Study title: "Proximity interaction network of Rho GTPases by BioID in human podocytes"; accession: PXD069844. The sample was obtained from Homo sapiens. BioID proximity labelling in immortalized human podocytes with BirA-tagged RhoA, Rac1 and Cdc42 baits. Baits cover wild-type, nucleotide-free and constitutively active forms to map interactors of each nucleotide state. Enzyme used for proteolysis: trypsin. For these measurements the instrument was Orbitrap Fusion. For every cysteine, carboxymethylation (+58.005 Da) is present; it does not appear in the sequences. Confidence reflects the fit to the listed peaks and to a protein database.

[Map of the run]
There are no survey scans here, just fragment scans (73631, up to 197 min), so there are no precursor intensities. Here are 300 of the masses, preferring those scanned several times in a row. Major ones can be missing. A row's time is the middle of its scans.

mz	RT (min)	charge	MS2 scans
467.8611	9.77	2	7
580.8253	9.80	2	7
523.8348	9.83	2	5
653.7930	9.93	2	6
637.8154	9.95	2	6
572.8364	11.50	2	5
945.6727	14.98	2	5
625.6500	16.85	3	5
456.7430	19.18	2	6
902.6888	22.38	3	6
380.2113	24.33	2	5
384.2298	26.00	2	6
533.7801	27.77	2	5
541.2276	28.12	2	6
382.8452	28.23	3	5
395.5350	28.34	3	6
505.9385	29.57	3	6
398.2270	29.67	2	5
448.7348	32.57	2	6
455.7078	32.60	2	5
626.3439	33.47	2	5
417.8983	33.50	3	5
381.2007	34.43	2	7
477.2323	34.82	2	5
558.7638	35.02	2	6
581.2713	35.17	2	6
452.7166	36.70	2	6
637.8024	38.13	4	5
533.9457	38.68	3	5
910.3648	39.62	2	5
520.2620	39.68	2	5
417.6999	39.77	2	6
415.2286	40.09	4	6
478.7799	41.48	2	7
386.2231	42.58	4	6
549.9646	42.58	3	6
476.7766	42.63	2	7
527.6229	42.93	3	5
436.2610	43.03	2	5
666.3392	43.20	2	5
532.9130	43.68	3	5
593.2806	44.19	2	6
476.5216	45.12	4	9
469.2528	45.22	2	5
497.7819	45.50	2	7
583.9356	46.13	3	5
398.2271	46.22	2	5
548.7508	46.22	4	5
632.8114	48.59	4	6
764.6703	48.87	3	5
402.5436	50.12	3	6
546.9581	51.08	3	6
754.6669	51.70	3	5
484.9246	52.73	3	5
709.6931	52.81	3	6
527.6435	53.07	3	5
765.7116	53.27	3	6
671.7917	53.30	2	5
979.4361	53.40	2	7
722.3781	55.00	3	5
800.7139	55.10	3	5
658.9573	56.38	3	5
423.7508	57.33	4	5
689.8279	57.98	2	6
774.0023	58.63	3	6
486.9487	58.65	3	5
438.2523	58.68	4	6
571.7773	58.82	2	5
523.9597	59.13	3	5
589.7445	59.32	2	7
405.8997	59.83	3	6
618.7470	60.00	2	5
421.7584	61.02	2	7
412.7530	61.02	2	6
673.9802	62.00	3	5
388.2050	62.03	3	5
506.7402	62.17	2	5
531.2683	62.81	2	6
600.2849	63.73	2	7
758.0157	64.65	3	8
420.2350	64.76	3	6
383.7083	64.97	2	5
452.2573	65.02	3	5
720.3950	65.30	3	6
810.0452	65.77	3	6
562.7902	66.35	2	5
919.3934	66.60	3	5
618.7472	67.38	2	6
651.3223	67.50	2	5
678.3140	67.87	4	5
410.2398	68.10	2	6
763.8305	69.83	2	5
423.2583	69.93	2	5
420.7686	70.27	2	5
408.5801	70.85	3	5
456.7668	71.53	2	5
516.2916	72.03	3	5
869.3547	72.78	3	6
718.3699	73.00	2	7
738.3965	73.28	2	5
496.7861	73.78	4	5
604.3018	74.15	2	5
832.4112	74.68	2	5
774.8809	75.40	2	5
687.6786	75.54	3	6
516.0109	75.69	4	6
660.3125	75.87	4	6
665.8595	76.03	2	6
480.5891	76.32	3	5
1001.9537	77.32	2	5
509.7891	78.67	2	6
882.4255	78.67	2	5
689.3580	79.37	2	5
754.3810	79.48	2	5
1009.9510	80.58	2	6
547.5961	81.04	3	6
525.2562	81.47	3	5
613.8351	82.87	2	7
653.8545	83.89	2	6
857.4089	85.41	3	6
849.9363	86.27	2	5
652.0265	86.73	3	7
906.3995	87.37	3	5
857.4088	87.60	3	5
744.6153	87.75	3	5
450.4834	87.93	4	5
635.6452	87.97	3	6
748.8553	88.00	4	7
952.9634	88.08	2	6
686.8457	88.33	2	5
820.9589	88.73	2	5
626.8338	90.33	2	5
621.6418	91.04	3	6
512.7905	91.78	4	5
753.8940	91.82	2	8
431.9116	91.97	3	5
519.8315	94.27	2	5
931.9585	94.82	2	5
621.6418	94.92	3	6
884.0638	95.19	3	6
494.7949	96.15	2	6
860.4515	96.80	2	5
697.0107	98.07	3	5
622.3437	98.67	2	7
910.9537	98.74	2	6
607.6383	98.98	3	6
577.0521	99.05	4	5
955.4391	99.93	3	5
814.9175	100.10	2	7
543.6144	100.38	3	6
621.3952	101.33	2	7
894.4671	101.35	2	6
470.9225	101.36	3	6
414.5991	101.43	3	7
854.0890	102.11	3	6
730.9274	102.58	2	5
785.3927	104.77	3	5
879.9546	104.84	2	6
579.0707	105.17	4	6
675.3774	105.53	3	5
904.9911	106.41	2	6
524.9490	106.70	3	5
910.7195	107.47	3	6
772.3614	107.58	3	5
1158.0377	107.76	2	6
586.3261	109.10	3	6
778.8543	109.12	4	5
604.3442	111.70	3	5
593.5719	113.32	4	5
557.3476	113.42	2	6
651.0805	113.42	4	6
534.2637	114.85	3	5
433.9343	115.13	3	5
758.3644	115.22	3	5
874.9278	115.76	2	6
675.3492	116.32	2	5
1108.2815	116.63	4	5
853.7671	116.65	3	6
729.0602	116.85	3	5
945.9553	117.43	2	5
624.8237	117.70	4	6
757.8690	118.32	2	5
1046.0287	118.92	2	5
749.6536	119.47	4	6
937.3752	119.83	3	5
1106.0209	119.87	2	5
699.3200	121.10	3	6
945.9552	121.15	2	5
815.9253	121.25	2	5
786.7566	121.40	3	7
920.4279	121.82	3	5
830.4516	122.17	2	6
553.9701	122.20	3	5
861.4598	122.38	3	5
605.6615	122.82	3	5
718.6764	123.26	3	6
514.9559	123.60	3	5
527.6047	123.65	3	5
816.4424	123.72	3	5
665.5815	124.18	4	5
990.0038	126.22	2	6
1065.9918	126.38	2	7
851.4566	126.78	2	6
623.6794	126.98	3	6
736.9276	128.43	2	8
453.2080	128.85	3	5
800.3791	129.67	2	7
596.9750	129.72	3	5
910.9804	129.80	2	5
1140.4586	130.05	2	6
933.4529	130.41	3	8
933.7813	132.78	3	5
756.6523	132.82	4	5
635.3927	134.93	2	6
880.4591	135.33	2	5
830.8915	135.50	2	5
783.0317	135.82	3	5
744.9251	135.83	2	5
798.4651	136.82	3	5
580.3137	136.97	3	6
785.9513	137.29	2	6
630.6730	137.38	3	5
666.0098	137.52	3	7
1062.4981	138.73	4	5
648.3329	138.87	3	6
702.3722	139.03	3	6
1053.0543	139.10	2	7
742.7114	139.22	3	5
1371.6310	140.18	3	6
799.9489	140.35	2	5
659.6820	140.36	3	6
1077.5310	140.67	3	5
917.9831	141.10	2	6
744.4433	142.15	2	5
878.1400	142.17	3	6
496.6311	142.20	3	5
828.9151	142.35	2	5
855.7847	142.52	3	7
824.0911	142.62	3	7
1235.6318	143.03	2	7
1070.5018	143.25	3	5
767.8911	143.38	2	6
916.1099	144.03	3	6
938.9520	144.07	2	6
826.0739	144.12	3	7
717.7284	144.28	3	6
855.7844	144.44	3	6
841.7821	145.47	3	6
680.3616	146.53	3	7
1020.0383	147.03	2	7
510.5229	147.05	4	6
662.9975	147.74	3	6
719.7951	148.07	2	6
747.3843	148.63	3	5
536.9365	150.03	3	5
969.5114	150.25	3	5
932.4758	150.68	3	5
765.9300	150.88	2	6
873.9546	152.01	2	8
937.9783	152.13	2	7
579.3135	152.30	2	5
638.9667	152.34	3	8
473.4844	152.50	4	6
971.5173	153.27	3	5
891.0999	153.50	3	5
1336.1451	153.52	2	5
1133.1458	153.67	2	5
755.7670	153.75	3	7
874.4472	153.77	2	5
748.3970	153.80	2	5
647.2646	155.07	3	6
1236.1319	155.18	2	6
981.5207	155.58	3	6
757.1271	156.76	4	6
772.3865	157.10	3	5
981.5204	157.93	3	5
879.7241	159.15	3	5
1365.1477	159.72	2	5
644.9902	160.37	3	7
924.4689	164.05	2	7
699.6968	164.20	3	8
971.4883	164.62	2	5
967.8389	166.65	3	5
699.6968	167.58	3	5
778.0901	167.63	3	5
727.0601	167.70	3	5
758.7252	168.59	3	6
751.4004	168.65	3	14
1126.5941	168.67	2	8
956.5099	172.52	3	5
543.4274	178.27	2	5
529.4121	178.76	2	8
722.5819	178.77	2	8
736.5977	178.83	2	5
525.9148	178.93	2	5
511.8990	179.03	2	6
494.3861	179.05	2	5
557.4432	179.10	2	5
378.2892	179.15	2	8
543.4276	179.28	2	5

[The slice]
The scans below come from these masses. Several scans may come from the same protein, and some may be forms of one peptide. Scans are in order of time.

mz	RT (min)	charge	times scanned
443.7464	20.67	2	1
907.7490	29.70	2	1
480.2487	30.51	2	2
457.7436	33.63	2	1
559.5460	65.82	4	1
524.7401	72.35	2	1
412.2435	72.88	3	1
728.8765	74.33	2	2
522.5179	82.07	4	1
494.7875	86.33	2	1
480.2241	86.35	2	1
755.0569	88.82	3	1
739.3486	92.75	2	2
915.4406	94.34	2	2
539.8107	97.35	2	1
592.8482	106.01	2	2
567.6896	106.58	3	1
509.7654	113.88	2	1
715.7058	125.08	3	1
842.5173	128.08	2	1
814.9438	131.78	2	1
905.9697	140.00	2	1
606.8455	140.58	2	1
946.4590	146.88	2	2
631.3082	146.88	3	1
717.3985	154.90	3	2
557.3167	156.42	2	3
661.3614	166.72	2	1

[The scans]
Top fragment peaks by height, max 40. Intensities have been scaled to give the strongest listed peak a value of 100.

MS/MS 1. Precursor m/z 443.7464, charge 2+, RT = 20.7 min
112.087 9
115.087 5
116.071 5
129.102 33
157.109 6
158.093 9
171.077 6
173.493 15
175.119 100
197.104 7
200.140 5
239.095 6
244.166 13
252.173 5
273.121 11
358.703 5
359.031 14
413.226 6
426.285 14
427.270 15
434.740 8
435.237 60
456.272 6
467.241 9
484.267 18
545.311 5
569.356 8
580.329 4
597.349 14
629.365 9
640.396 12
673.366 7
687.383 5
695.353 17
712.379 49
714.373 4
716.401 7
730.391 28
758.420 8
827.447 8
Match: RGQAALDR (prob. 99%)
Assigned peaks: 112.087 Imm-R-NH3; 157.109 y1-H2O; 158.093 y1-NH3; 175.119 y1; 197.104 b2-NH3; 273.121 y2-NH3; 413.226 b4; 434.740 parent-H2O++; 435.237 parent-NH3++; 456.272 a5; 467.241 b5-NH3; 484.267 b5; 545.311 y5; 569.356 a6; 580.329 b6-NH3; 597.349 b6; 673.366 y6; 695.353 b7-NH3; 712.379 b7; 730.391 y7

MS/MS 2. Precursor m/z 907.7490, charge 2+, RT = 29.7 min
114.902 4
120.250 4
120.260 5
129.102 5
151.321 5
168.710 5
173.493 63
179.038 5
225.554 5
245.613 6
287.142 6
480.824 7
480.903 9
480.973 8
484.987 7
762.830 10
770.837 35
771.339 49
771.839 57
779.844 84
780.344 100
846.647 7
Match: unidentified

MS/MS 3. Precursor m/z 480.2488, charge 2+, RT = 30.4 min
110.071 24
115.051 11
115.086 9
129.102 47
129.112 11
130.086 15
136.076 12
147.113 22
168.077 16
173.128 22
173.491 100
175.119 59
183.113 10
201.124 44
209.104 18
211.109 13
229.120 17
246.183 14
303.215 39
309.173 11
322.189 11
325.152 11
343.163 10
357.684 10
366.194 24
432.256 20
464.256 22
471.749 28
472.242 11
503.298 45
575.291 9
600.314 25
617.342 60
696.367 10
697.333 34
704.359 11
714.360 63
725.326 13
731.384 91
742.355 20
Match: (fo)-SINNAEKR (prob. 85%) / S(fo)INNAEKR (prob. 5%)
Assigned peaks (top candidate): 175.119 y1; 201.124 a2; 211.109 b2-H2O; 229.120 b2; 303.215 y2; 309.173 y5++; 325.152 b3-H2O; 343.163 b3; 357.684 y6-NH3++; 366.194 y6++; 432.256 y3; 503.298 y4; 600.314 y5-NH3; 617.342 y5; 714.360 y6-NH3; 731.384 y6

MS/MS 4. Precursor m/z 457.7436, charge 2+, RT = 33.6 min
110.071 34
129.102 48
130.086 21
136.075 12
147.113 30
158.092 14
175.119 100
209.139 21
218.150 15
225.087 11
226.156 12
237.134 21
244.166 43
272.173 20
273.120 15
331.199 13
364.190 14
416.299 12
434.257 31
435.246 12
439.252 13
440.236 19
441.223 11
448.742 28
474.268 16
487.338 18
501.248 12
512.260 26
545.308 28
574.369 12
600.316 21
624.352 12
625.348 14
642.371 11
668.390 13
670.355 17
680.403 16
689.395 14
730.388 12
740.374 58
Compared with scan 1, the neutral mass is about 27.99 Da heavier. Shared peaks include scan 1's y1, y5 and y7. Shifted by that mass: scan 1's b4 to 441.223, b5 to 512.260, b6 to 625.348, b7 to 740.374.
Match: (fo)-RGQAALDR (prob. 75%)
Assigned peaks: 158.092 y1-NH3; 175.119 y1; 273.120 y2-NH3; 441.223 b4; 448.742 parent-H2O++; 474.268 y4; 512.260 b5; 545.308 y5; 625.348 b6; 730.388 y7; 740.374 b7

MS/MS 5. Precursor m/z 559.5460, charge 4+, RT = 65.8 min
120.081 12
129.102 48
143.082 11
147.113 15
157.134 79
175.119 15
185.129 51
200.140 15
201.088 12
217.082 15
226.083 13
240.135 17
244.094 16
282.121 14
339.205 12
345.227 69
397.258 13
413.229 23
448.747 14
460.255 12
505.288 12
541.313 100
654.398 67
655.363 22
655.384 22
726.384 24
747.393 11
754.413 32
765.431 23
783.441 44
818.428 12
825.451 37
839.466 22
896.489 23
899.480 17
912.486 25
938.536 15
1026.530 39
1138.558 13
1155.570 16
Match: LASEAKPAAVAAENEEIGSHIK (prob. 99%)
Assigned peaks: 129.102 y1-H2O; 143.082 internal AA; 147.113 y1; 157.134 a2; 185.129 b2; 200.140 internal AK; 201.088 internal EA; 217.082 internal SE; 226.083 internal EN-H2O; 240.135 internal PAA; 244.094 internal EN; 282.121 internal GSH; 339.205 internal PAAV; 397.258 y3; 505.288 b11++; 541.313 y5; 654.398 y6; 765.431 y7-H2O; 783.441 y7; 818.428 y16++; 839.466 b9; 912.486 y8; 938.536 b10; 1026.530 y9; 1155.570 y10

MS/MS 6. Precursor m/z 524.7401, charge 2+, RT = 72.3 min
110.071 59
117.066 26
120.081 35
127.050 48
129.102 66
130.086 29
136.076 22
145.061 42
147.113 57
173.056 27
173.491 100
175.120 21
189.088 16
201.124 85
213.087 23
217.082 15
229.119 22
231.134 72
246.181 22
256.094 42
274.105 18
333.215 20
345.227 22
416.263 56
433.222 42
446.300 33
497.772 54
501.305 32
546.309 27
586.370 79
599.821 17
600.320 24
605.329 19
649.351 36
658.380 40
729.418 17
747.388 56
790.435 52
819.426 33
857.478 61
Match: GDECGLALGR (prob. 99%)
Assigned peaks: 145.061 a2; 173.056 b2; 175.120 y1; 274.105 a3; 345.227 y3; 416.263 y4; 586.370 y6; 747.388 y7
Another precursor seems to contribute: GSEVGFHGAAPDISVK/3 at m/z 524.27, with 147.113 y1; 246.181 y2; 333.215 y3; 446.300 y4; 658.380 y6; 729.418 y7; 857.478 y9

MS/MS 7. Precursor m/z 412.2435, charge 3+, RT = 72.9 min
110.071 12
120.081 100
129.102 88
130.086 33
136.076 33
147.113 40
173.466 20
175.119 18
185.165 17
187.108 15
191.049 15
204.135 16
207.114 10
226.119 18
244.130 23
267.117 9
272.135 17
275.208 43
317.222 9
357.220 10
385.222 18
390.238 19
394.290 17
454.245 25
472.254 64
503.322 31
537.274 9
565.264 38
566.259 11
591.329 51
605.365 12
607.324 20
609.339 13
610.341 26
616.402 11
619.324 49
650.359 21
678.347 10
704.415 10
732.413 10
Match: RDLSFLLDKK (prob. 99%)
Assigned peaks: 120.081 Imm-F; 129.102 y1-H2O; 130.086 y1-NH3; 147.113 y1; 187.108 y3-NH3++; 244.130 internal DK; 272.135 b2; 275.208 y2; 357.220 a3; 385.222 b3; 390.238 y3; 454.245 b4-H2O; 472.254 b4; 503.322 y4; 591.329 a5; 616.402 y5; 619.324 b5; 704.415 a6; 732.413 b6

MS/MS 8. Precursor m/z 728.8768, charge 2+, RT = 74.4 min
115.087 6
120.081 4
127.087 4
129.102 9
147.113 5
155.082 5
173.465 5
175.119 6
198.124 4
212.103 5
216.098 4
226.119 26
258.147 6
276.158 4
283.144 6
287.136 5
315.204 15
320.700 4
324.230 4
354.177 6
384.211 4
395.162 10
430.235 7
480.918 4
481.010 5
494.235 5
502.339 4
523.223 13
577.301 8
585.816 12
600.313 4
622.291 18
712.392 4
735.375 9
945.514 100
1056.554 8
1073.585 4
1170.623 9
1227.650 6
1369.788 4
Match: ASAGPQPLLVQSCK (prob. 99%)
Assigned peaks: 127.087 internal GP-CO; 129.102 y1-H2O; 147.113 y1; 155.082 internal GP; 198.124 internal PQ-CO; 212.103 b3-H2O; 216.098 internal QS; 226.119 internal PQ; 283.144 internal GPQ; 287.136 b4; 324.230 internal PLL; 354.177 internal AGPQ; 395.162 y3; 494.235 b6-H2O; 523.223 y4; 577.301 y10-NH3++; 585.816 y10++; 622.291 y5; 735.375 y6; 945.514 y8; 1056.554 y9-NH3; 1073.585 y9; 1170.623 y10; 1227.650 y11

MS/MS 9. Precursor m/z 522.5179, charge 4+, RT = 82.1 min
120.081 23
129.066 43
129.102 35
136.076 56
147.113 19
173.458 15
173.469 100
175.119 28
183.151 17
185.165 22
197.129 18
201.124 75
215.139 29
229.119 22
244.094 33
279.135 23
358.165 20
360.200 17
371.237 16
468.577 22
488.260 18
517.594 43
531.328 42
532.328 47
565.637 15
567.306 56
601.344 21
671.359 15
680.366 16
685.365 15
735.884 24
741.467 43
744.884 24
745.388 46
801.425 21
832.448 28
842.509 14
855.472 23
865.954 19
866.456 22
Match: GADLEIEDAHGHTPLTLAAR (prob. 99%)
Assigned peaks: 129.066 b2; 175.119 y1; 244.094 b3; 358.165 internal DLE; 371.237 y7++; 531.328 y5; 671.359 y13-H2O++; 680.366 y13++; 735.884 y14-H2O++; 741.467 y7; 744.884 y14++; 801.425 y15++; 842.509 y8; 865.954 y16++; 866.456 y16++ isotope

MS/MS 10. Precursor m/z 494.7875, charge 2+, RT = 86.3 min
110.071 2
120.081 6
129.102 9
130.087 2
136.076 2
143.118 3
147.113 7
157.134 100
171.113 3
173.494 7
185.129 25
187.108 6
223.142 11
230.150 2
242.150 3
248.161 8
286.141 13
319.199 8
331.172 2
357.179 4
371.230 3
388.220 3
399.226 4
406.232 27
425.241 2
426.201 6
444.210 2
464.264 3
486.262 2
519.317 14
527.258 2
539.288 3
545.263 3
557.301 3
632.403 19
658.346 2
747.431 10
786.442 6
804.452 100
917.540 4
Match: ALGDLISATK (prob. 99%)
Assigned peaks: 129.102 y1-H2O; 130.087 y1-NH3; 143.118 internal LG-CO; 147.113 y1; 157.134 a2; 171.113 internal LG; 185.129 b2; 230.150 y2-H2O; 242.150 b3; 248.161 y2; 286.141 internal LGD; 319.199 y3; 357.179 b4; 388.220 y4-H2O; 399.226 internal LGDL; 406.232 y4; 519.317 y5; 632.403 y6; 747.431 y7; 786.442 y8-H2O; 804.452 y8; 917.540 y9

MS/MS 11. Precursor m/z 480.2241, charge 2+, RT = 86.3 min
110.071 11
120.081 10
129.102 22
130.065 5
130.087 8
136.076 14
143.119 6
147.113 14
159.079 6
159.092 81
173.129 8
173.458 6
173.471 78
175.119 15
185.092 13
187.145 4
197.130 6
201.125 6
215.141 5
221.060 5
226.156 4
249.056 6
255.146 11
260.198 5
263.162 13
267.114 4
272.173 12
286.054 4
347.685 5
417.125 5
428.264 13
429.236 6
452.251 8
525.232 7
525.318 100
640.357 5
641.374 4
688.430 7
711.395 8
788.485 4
Match: CSWPGVPR (prob. 99%)
Assigned peaks: 159.092 Imm-W; 175.119 y1; 197.130 internal VP; 221.060 a2; 249.056 b2; 255.146 y2-NH3; 263.162 y5++; 272.173 y2; 347.685 y6-NH3++; 417.125 b3-H2O; 428.264 y4; 525.318 y5; 711.395 y6

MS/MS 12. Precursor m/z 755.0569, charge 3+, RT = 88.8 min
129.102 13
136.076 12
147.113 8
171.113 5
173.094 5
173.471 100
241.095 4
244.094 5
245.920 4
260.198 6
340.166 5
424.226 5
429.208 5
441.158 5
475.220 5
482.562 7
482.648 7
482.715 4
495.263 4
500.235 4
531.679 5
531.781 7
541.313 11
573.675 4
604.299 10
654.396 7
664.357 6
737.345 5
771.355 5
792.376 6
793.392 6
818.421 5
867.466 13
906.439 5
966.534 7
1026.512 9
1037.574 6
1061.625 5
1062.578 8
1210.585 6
Match: (fo)-LASEAKPAAVAAENEEIGSHIK (prob. 25%) / LAS(fo)EAKPAAVAAENEEIGSHIK (prob. 10%)
Assigned peaks (top candidate): 129.102 y1-H2O; 147.113 y1; 260.198 y2; 500.235 b5; 541.313 y5; 654.396 y6; 818.421 y16++; 867.466 b9; 966.534 b10; 1026.512 y9; 1037.574 b11

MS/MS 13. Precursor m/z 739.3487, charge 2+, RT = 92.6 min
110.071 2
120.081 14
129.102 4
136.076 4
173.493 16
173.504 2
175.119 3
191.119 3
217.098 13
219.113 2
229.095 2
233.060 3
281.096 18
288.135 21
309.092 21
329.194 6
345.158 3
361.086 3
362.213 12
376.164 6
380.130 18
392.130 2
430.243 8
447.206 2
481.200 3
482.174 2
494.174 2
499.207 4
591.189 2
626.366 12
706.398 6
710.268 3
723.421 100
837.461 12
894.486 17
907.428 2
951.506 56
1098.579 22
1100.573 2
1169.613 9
Match: FCAFGGNPPVTGPR (prob. 99%)
Assigned peaks: 120.081 Imm-F; 175.119 y1; 191.119 internal AF-CO; 219.113 internal AF; 229.095 internal GGN; 233.060 internal CA; 281.096 a2; 309.092 b2; 329.194 y3; 362.213 y7++; 376.164 internal FGGN; 380.130 b3; 430.243 y4; 626.366 y6; 706.398 y7-NH3; 723.421 y7; 837.461 y8; 894.486 y9; 951.506 y10; 1098.579 y11; 1169.613 y12

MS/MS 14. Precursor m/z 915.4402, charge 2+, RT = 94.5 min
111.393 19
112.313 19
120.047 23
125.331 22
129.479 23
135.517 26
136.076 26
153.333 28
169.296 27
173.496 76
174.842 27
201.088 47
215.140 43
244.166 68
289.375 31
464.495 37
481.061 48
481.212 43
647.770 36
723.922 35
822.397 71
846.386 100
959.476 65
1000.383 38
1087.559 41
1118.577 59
Match: no confident match

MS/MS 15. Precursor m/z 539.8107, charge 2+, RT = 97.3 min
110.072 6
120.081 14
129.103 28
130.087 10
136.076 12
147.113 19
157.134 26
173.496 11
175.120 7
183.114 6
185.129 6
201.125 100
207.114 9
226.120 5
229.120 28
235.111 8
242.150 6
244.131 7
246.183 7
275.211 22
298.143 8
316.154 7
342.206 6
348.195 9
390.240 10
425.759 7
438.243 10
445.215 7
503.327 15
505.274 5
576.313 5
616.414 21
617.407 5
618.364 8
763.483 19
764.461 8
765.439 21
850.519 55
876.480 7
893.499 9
Compared with scan 7, this peptide measures about 156.10 Da lighter. The peaks in common include scan 7's y1, y2, y3, y4 and y5. Moved by the same mass: scan 7's b3 to 229.120 (b2 here), b4 to 316.154 (b3 here), b6 to 576.313 (b5 here).
Match: DLSFLLDKK (prob. 99%)
Assigned peaks: 120.081 Imm-F; 129.103 y1-H2O; 130.087 y1-NH3; 147.113 y1; 201.125 a2; 207.114 internal SF-CO; 229.120 b2; 235.111 internal SF; 244.131 internal DK; 275.211 y2; 298.143 b3-H2O; 316.154 b3; 342.206 internal LLD; 348.195 internal LSF; 390.240 y3; 425.759 y7++; 445.215 b4-H2O; 503.327 y4; 576.313 b5; 616.414 y5; 763.483 y6; 850.519 y7

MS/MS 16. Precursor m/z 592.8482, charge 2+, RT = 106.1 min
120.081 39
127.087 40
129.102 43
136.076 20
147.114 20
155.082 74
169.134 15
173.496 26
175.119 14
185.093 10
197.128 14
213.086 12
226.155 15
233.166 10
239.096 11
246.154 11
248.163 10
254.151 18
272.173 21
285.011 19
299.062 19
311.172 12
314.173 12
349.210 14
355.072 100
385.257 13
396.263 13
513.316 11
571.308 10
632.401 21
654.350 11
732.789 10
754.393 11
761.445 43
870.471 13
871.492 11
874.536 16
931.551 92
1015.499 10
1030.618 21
Match: GPVGLEGLLTTK (prob. 99%)
Assigned peaks: 127.087 a2; 129.102 y1-H2O; 147.114 y1; 155.082 b2; 169.134 internal PV-CO; 197.128 internal PV; 226.155 a3; 248.163 y2; 254.151 b3; 311.172 b4; 349.210 y3; 632.401 y6; 761.445 y7; 874.536 y8; 931.551 y9; 1030.618 y10

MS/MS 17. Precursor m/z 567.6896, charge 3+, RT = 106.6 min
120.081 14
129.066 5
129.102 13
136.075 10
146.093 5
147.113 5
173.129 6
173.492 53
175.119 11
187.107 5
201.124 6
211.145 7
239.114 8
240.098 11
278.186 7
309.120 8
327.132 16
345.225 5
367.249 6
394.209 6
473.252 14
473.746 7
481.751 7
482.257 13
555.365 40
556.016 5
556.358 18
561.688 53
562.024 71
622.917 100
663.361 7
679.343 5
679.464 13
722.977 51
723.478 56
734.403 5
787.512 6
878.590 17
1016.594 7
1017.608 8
Match: QQSLPLRPIIPLVAR (prob. 99%)
Assigned peaks: 173.129 internal SL-CO; 175.119 y1; 201.124 internal SL; 211.145 internal LP; 239.114 b2-H2O; 240.098 b2-NH3; 278.186 y5++; 327.132 b3-NH3; 345.225 y3; 367.249 internal PLR; 555.365 y5; 561.688 parent-H2O+++; 562.024 parent-NH3+++; 622.917 y11++; 679.464 y12++; 722.977 y13++; 723.478 y13++ isotope; 878.590 y8; 1016.594 b9-NH3

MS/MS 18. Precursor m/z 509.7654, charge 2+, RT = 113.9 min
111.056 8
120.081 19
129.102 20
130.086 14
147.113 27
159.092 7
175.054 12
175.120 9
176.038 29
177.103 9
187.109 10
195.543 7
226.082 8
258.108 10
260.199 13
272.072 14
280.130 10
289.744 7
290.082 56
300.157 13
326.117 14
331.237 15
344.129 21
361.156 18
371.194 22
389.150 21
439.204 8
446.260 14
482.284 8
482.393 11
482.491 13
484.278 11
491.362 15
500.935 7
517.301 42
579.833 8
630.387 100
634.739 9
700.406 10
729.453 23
Match: (fo)-M(ox)NVLADALK (prob. 90%)
Assigned peaks: 129.102 y1-H2O; 130.086 y1-NH3; 147.113 y1; 176.038 b1; 226.082 b2-CH4SO; 258.108 internal ADA; 260.199 y2; 272.072 b2-H2O; 290.082 b2; 300.157 internal LAD; 331.237 y3; 361.156 a3; 371.194 internal LADA; 389.150 b3; 446.260 y4; 517.301 y5; 630.387 y6; 729.453 y7

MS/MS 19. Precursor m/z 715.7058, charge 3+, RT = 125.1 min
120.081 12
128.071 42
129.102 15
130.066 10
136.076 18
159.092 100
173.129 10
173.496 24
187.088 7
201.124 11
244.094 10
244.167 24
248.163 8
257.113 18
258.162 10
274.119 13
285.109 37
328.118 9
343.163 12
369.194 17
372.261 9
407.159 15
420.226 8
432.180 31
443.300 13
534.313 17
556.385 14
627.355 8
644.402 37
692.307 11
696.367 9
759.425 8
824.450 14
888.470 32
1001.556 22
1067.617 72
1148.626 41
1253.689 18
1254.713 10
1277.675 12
Match: LSWVENYWPDDALLAKPK (prob. 90%)
Assigned peaks: 129.102 y1-H2O; 136.076 Imm-Y; 159.092 Imm-W; 173.129 a2; 201.124 b2; 244.094 internal EN; 244.167 y2; 274.119 internal SW; 328.118 internal PDD; 343.163 internal VEN; 369.194 b3-H2O; 372.261 y3; 407.159 internal ENY; 443.300 y4; 534.313 y10++; 556.385 y5; 627.355 y11++; 1067.617 y10; 1253.689 y11

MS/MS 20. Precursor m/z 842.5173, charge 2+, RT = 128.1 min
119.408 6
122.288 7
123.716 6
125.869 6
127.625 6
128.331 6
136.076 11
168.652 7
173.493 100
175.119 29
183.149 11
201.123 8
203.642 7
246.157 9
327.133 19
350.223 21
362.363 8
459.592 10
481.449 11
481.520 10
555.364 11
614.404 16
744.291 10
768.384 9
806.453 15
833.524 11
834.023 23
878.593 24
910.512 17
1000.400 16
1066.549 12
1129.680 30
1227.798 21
Against scan 17, this peptide measures about 17.03 Da lighter. Recurring here: that scan's y1, y5 and y8.
Match: (pyro)-QQSLPLRPIIPLVAR (prob. 90%)
Assigned peaks: 175.119 y1; 246.157 y2; 327.133 b3; 555.364 y5; 614.404 y11-NH3++; 806.453 b7; 833.524 parent-H2O++; 834.023 parent-NH3++; 878.593 y8; 1129.680 b10; 1227.798 y11-NH3

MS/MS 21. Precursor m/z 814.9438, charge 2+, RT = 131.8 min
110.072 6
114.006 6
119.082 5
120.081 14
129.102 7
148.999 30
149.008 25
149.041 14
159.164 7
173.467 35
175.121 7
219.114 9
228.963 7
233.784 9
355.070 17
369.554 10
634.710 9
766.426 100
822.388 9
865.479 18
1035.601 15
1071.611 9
Match: FALDFGLVPAPPAGTR (prob. 90%)
Assigned peaks: 120.081 Imm-F; 175.121 y1; 219.114 b2; 766.426 y8; 1035.601 y11

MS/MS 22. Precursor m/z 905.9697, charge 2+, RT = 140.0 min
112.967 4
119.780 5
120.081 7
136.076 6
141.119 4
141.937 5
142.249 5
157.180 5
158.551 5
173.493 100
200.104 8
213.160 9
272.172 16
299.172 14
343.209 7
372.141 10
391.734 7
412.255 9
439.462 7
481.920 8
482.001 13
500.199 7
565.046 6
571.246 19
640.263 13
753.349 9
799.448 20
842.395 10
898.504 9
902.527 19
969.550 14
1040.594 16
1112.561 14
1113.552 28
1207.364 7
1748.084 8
Match: (fo)-DLDQASLAAVSQQLAPR (prob. 85%)
Assigned peaks: 272.172 y2; 343.209 y3; 372.141 b3; 500.199 b4; 571.246 b5; 640.263 b6-H2O; 753.349 b7-H2O; 799.448 y7; 842.395 b8; 898.504 y8; 969.550 y9; 1040.594 y10

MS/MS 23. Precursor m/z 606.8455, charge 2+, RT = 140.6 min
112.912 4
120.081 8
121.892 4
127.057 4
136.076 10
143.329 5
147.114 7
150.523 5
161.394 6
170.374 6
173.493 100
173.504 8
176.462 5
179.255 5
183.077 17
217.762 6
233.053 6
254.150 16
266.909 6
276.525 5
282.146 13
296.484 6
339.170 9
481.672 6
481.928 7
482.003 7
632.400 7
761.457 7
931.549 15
Match: (fo)-GPVGLEGLLTTK (prob. 40%)
Assigned peaks: 147.114 y1; 183.077 b2; 254.150 a3; 282.146 b3; 339.170 b4; 632.400 y6; 931.549 y9

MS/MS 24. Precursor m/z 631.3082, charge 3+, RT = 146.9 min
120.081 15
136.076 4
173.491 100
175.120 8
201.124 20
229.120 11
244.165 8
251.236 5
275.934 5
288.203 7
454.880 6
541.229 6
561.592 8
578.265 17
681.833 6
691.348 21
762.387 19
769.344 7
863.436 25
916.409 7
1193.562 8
Match: IDPENAEFLTALCELR (prob. 99%)
Assigned peaks: 120.081 Imm-F; 175.120 y1; 201.124 a2; 229.120 b2; 288.203 y2; 541.229 internal PENAE; 578.265 y4; 691.348 y5; 762.387 y6; 769.344 b7; 863.436 y7; 916.409 b8

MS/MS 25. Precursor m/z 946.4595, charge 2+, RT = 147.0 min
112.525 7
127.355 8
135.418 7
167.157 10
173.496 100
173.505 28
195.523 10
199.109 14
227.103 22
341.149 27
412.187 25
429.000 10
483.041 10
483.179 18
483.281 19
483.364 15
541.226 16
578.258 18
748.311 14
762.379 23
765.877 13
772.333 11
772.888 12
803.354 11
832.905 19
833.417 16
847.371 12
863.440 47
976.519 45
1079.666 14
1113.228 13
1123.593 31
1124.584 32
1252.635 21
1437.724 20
Same neutral mass as scan 24, in a different charge state and at about the same time. Shared peaks include scan 24's y4, y6 and y7.
Match: IDPENAEFLTALCELR (prob. 90%)
Assigned peaks: 341.149 internal PEN; 412.187 internal PENA; 541.226 internal PENAE; 578.258 y4; 762.379 y6; 863.440 y7; 976.519 y8; 1123.593 y9; 1252.635 y10; 1437.724 y12

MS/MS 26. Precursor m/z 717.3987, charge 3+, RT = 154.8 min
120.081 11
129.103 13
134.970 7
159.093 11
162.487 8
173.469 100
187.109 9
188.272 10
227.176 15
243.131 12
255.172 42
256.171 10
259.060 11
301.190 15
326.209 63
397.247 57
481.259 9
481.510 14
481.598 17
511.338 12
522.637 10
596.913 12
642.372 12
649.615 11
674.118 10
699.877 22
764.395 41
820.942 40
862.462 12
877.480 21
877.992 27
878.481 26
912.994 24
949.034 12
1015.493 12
Match: (fo)-LLAALLEDEGGSGRPLLQAAK (prob. 35%)
Assigned peaks: 129.103 y1-H2O; 227.176 a2; 255.172 b2; 326.209 b3; 397.247 b4; 699.877 y14++; 764.395 y15++; 820.942 y16++; 877.480 y17++; 912.994 y18++

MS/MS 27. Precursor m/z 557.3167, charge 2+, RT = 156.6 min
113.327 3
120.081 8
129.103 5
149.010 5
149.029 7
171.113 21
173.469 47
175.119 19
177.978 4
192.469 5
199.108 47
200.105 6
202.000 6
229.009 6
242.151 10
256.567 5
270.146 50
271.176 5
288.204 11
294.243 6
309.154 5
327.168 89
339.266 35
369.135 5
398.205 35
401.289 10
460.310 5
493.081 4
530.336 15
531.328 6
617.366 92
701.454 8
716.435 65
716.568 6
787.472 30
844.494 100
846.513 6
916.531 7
Match: (fo)-GLAGAVSELLR (prob. 90%)
Assigned peaks: 171.113 a2; 175.119 y1; 199.108 b2; 200.105 internal AGA; 242.151 a3; 270.146 b3; 271.176 y2-NH3; 288.204 y2; 309.154 b4-H2O; 327.168 b4; 398.205 b5; 401.289 y3; 530.336 y4; 617.366 y5; 716.435 y6; 787.472 y7; 844.494 y8

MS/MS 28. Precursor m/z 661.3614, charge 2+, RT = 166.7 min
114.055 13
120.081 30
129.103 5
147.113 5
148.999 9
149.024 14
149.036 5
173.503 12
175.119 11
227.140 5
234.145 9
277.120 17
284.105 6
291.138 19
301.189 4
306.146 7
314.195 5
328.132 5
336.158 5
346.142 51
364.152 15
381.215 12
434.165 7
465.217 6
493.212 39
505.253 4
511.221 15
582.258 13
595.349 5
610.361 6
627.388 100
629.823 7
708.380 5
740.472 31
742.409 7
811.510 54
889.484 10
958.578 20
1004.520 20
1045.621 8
Match: (fo)-TFSFAIPLIER (prob. 90%)
Assigned peaks: 120.081 Imm-F; 175.119 y1; 277.120 b2; 306.146 internal SFA; 314.195 y5++; 336.158 a3; 346.142 b3-H2O; 364.152 b3; 493.212 b4-H2O; 511.221 b4; 582.258 b5; 610.361 y5-NH3; 627.388 y5; 740.472 y6; 811.510 y7; 958.578 y8; 1045.621 y9

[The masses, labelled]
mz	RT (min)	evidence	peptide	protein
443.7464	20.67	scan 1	RGQAALDR	RPL13A
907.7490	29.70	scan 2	unassigned	-
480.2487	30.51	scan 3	(fo)-SINNAEKR (site uncertain)	RPS15A
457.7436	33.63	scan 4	(fo)-RGQAALDR (uncertain)	RPL13A, if the peptide is right
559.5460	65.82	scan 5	LASEAKPAAVAAENEEIGSHIK	TLN1
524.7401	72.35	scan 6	GDECGLALGR	ALDH18A1
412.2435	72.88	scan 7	RDLSFLLDKK	PHF2
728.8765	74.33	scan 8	ASAGPQPLLVQSCK	TLN1
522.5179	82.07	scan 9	GADLEIEDAHGHTPLTLAAR	ANKRD50
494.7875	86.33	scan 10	ALGDLISATK	TLN1
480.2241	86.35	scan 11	CSWPGVPR	TBC1D22B
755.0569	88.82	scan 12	(fo)-LASEAKPAAVAAENEEIGSHIK (only a guess)	TLN1, if the peptide is right
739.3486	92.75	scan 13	FCAFGGNPPVTGPR	POLR1G
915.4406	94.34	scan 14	unassigned	-
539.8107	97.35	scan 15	DLSFLLDKK	PHF2
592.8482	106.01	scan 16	GPVGLEGLLTTK	ALDH18A1
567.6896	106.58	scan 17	QQSLPLRPIIPLVAR	TBC1D22B
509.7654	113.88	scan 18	(fo)-M(ox)NVLADALK	RPS15A
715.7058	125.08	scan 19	LSWVENYWPDDALLAKPK	PHF2
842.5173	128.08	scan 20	(pyro)-QQSLPLRPIIPLVAR	TBC1D22B
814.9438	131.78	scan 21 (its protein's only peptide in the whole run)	FALDFGLVPAPPAGTR	L3HYPDH (rests on one peptide)
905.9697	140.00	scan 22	(fo)-DLDQASLAAVSQQLAPR	TLN1
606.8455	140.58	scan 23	(fo)-GPVGLEGLLTTK (only a guess)	ALDH18A1, if the peptide is right
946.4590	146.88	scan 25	IDPENAEFLTALCELR	IFIT5
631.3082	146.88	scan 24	IDPENAEFLTALCELR	IFIT5
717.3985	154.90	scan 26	(fo)-LLAALLEDEGGSGRPLLQAAK (only a guess)	TLN1, if the peptide is right
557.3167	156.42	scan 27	(fo)-GLAGAVSELLR	TLN1
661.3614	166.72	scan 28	(fo)-TFSFAIPLIER	DDX50

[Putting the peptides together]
- Scans 3 and 18: 2 peptides of Small ribosomal subunit protein uS8 (RPS15A, P62244). These scans cover residues 4-20 of its 130 residues.
- Scans 5, 8, 10, 22 and 27: 5 peptides of Talin-1 (TLN1, Q9Y490). These scans cover residues 614-624, 944-957, 1674-1690, 1896-1917 and 2090-2099 of its 2541 residues. Scans 12 and 26 may belong here too.
- Scans 6 and 16: 2 peptides of Delta-1-pyrroline-5-carboxylate synthase (ALDH18A1, P54886). These scans cover residues 85-94 and 750-761 of its 795 residues. Scan 23 may belong here too.
- Scans 7, 15 and 19: 3 peptides of Lysine-specific demethylase PHF2 (PHF2, O75151). These scans cover residues 215-232 and 702-711 of its 1096 residues.
- Scans 11, 17 and 20: 2 peptides of TBC1 domain family member 22B (TBC1D22B, Q9NU19). These scans cover residues 152-166 and 206-213 of its 505 residues.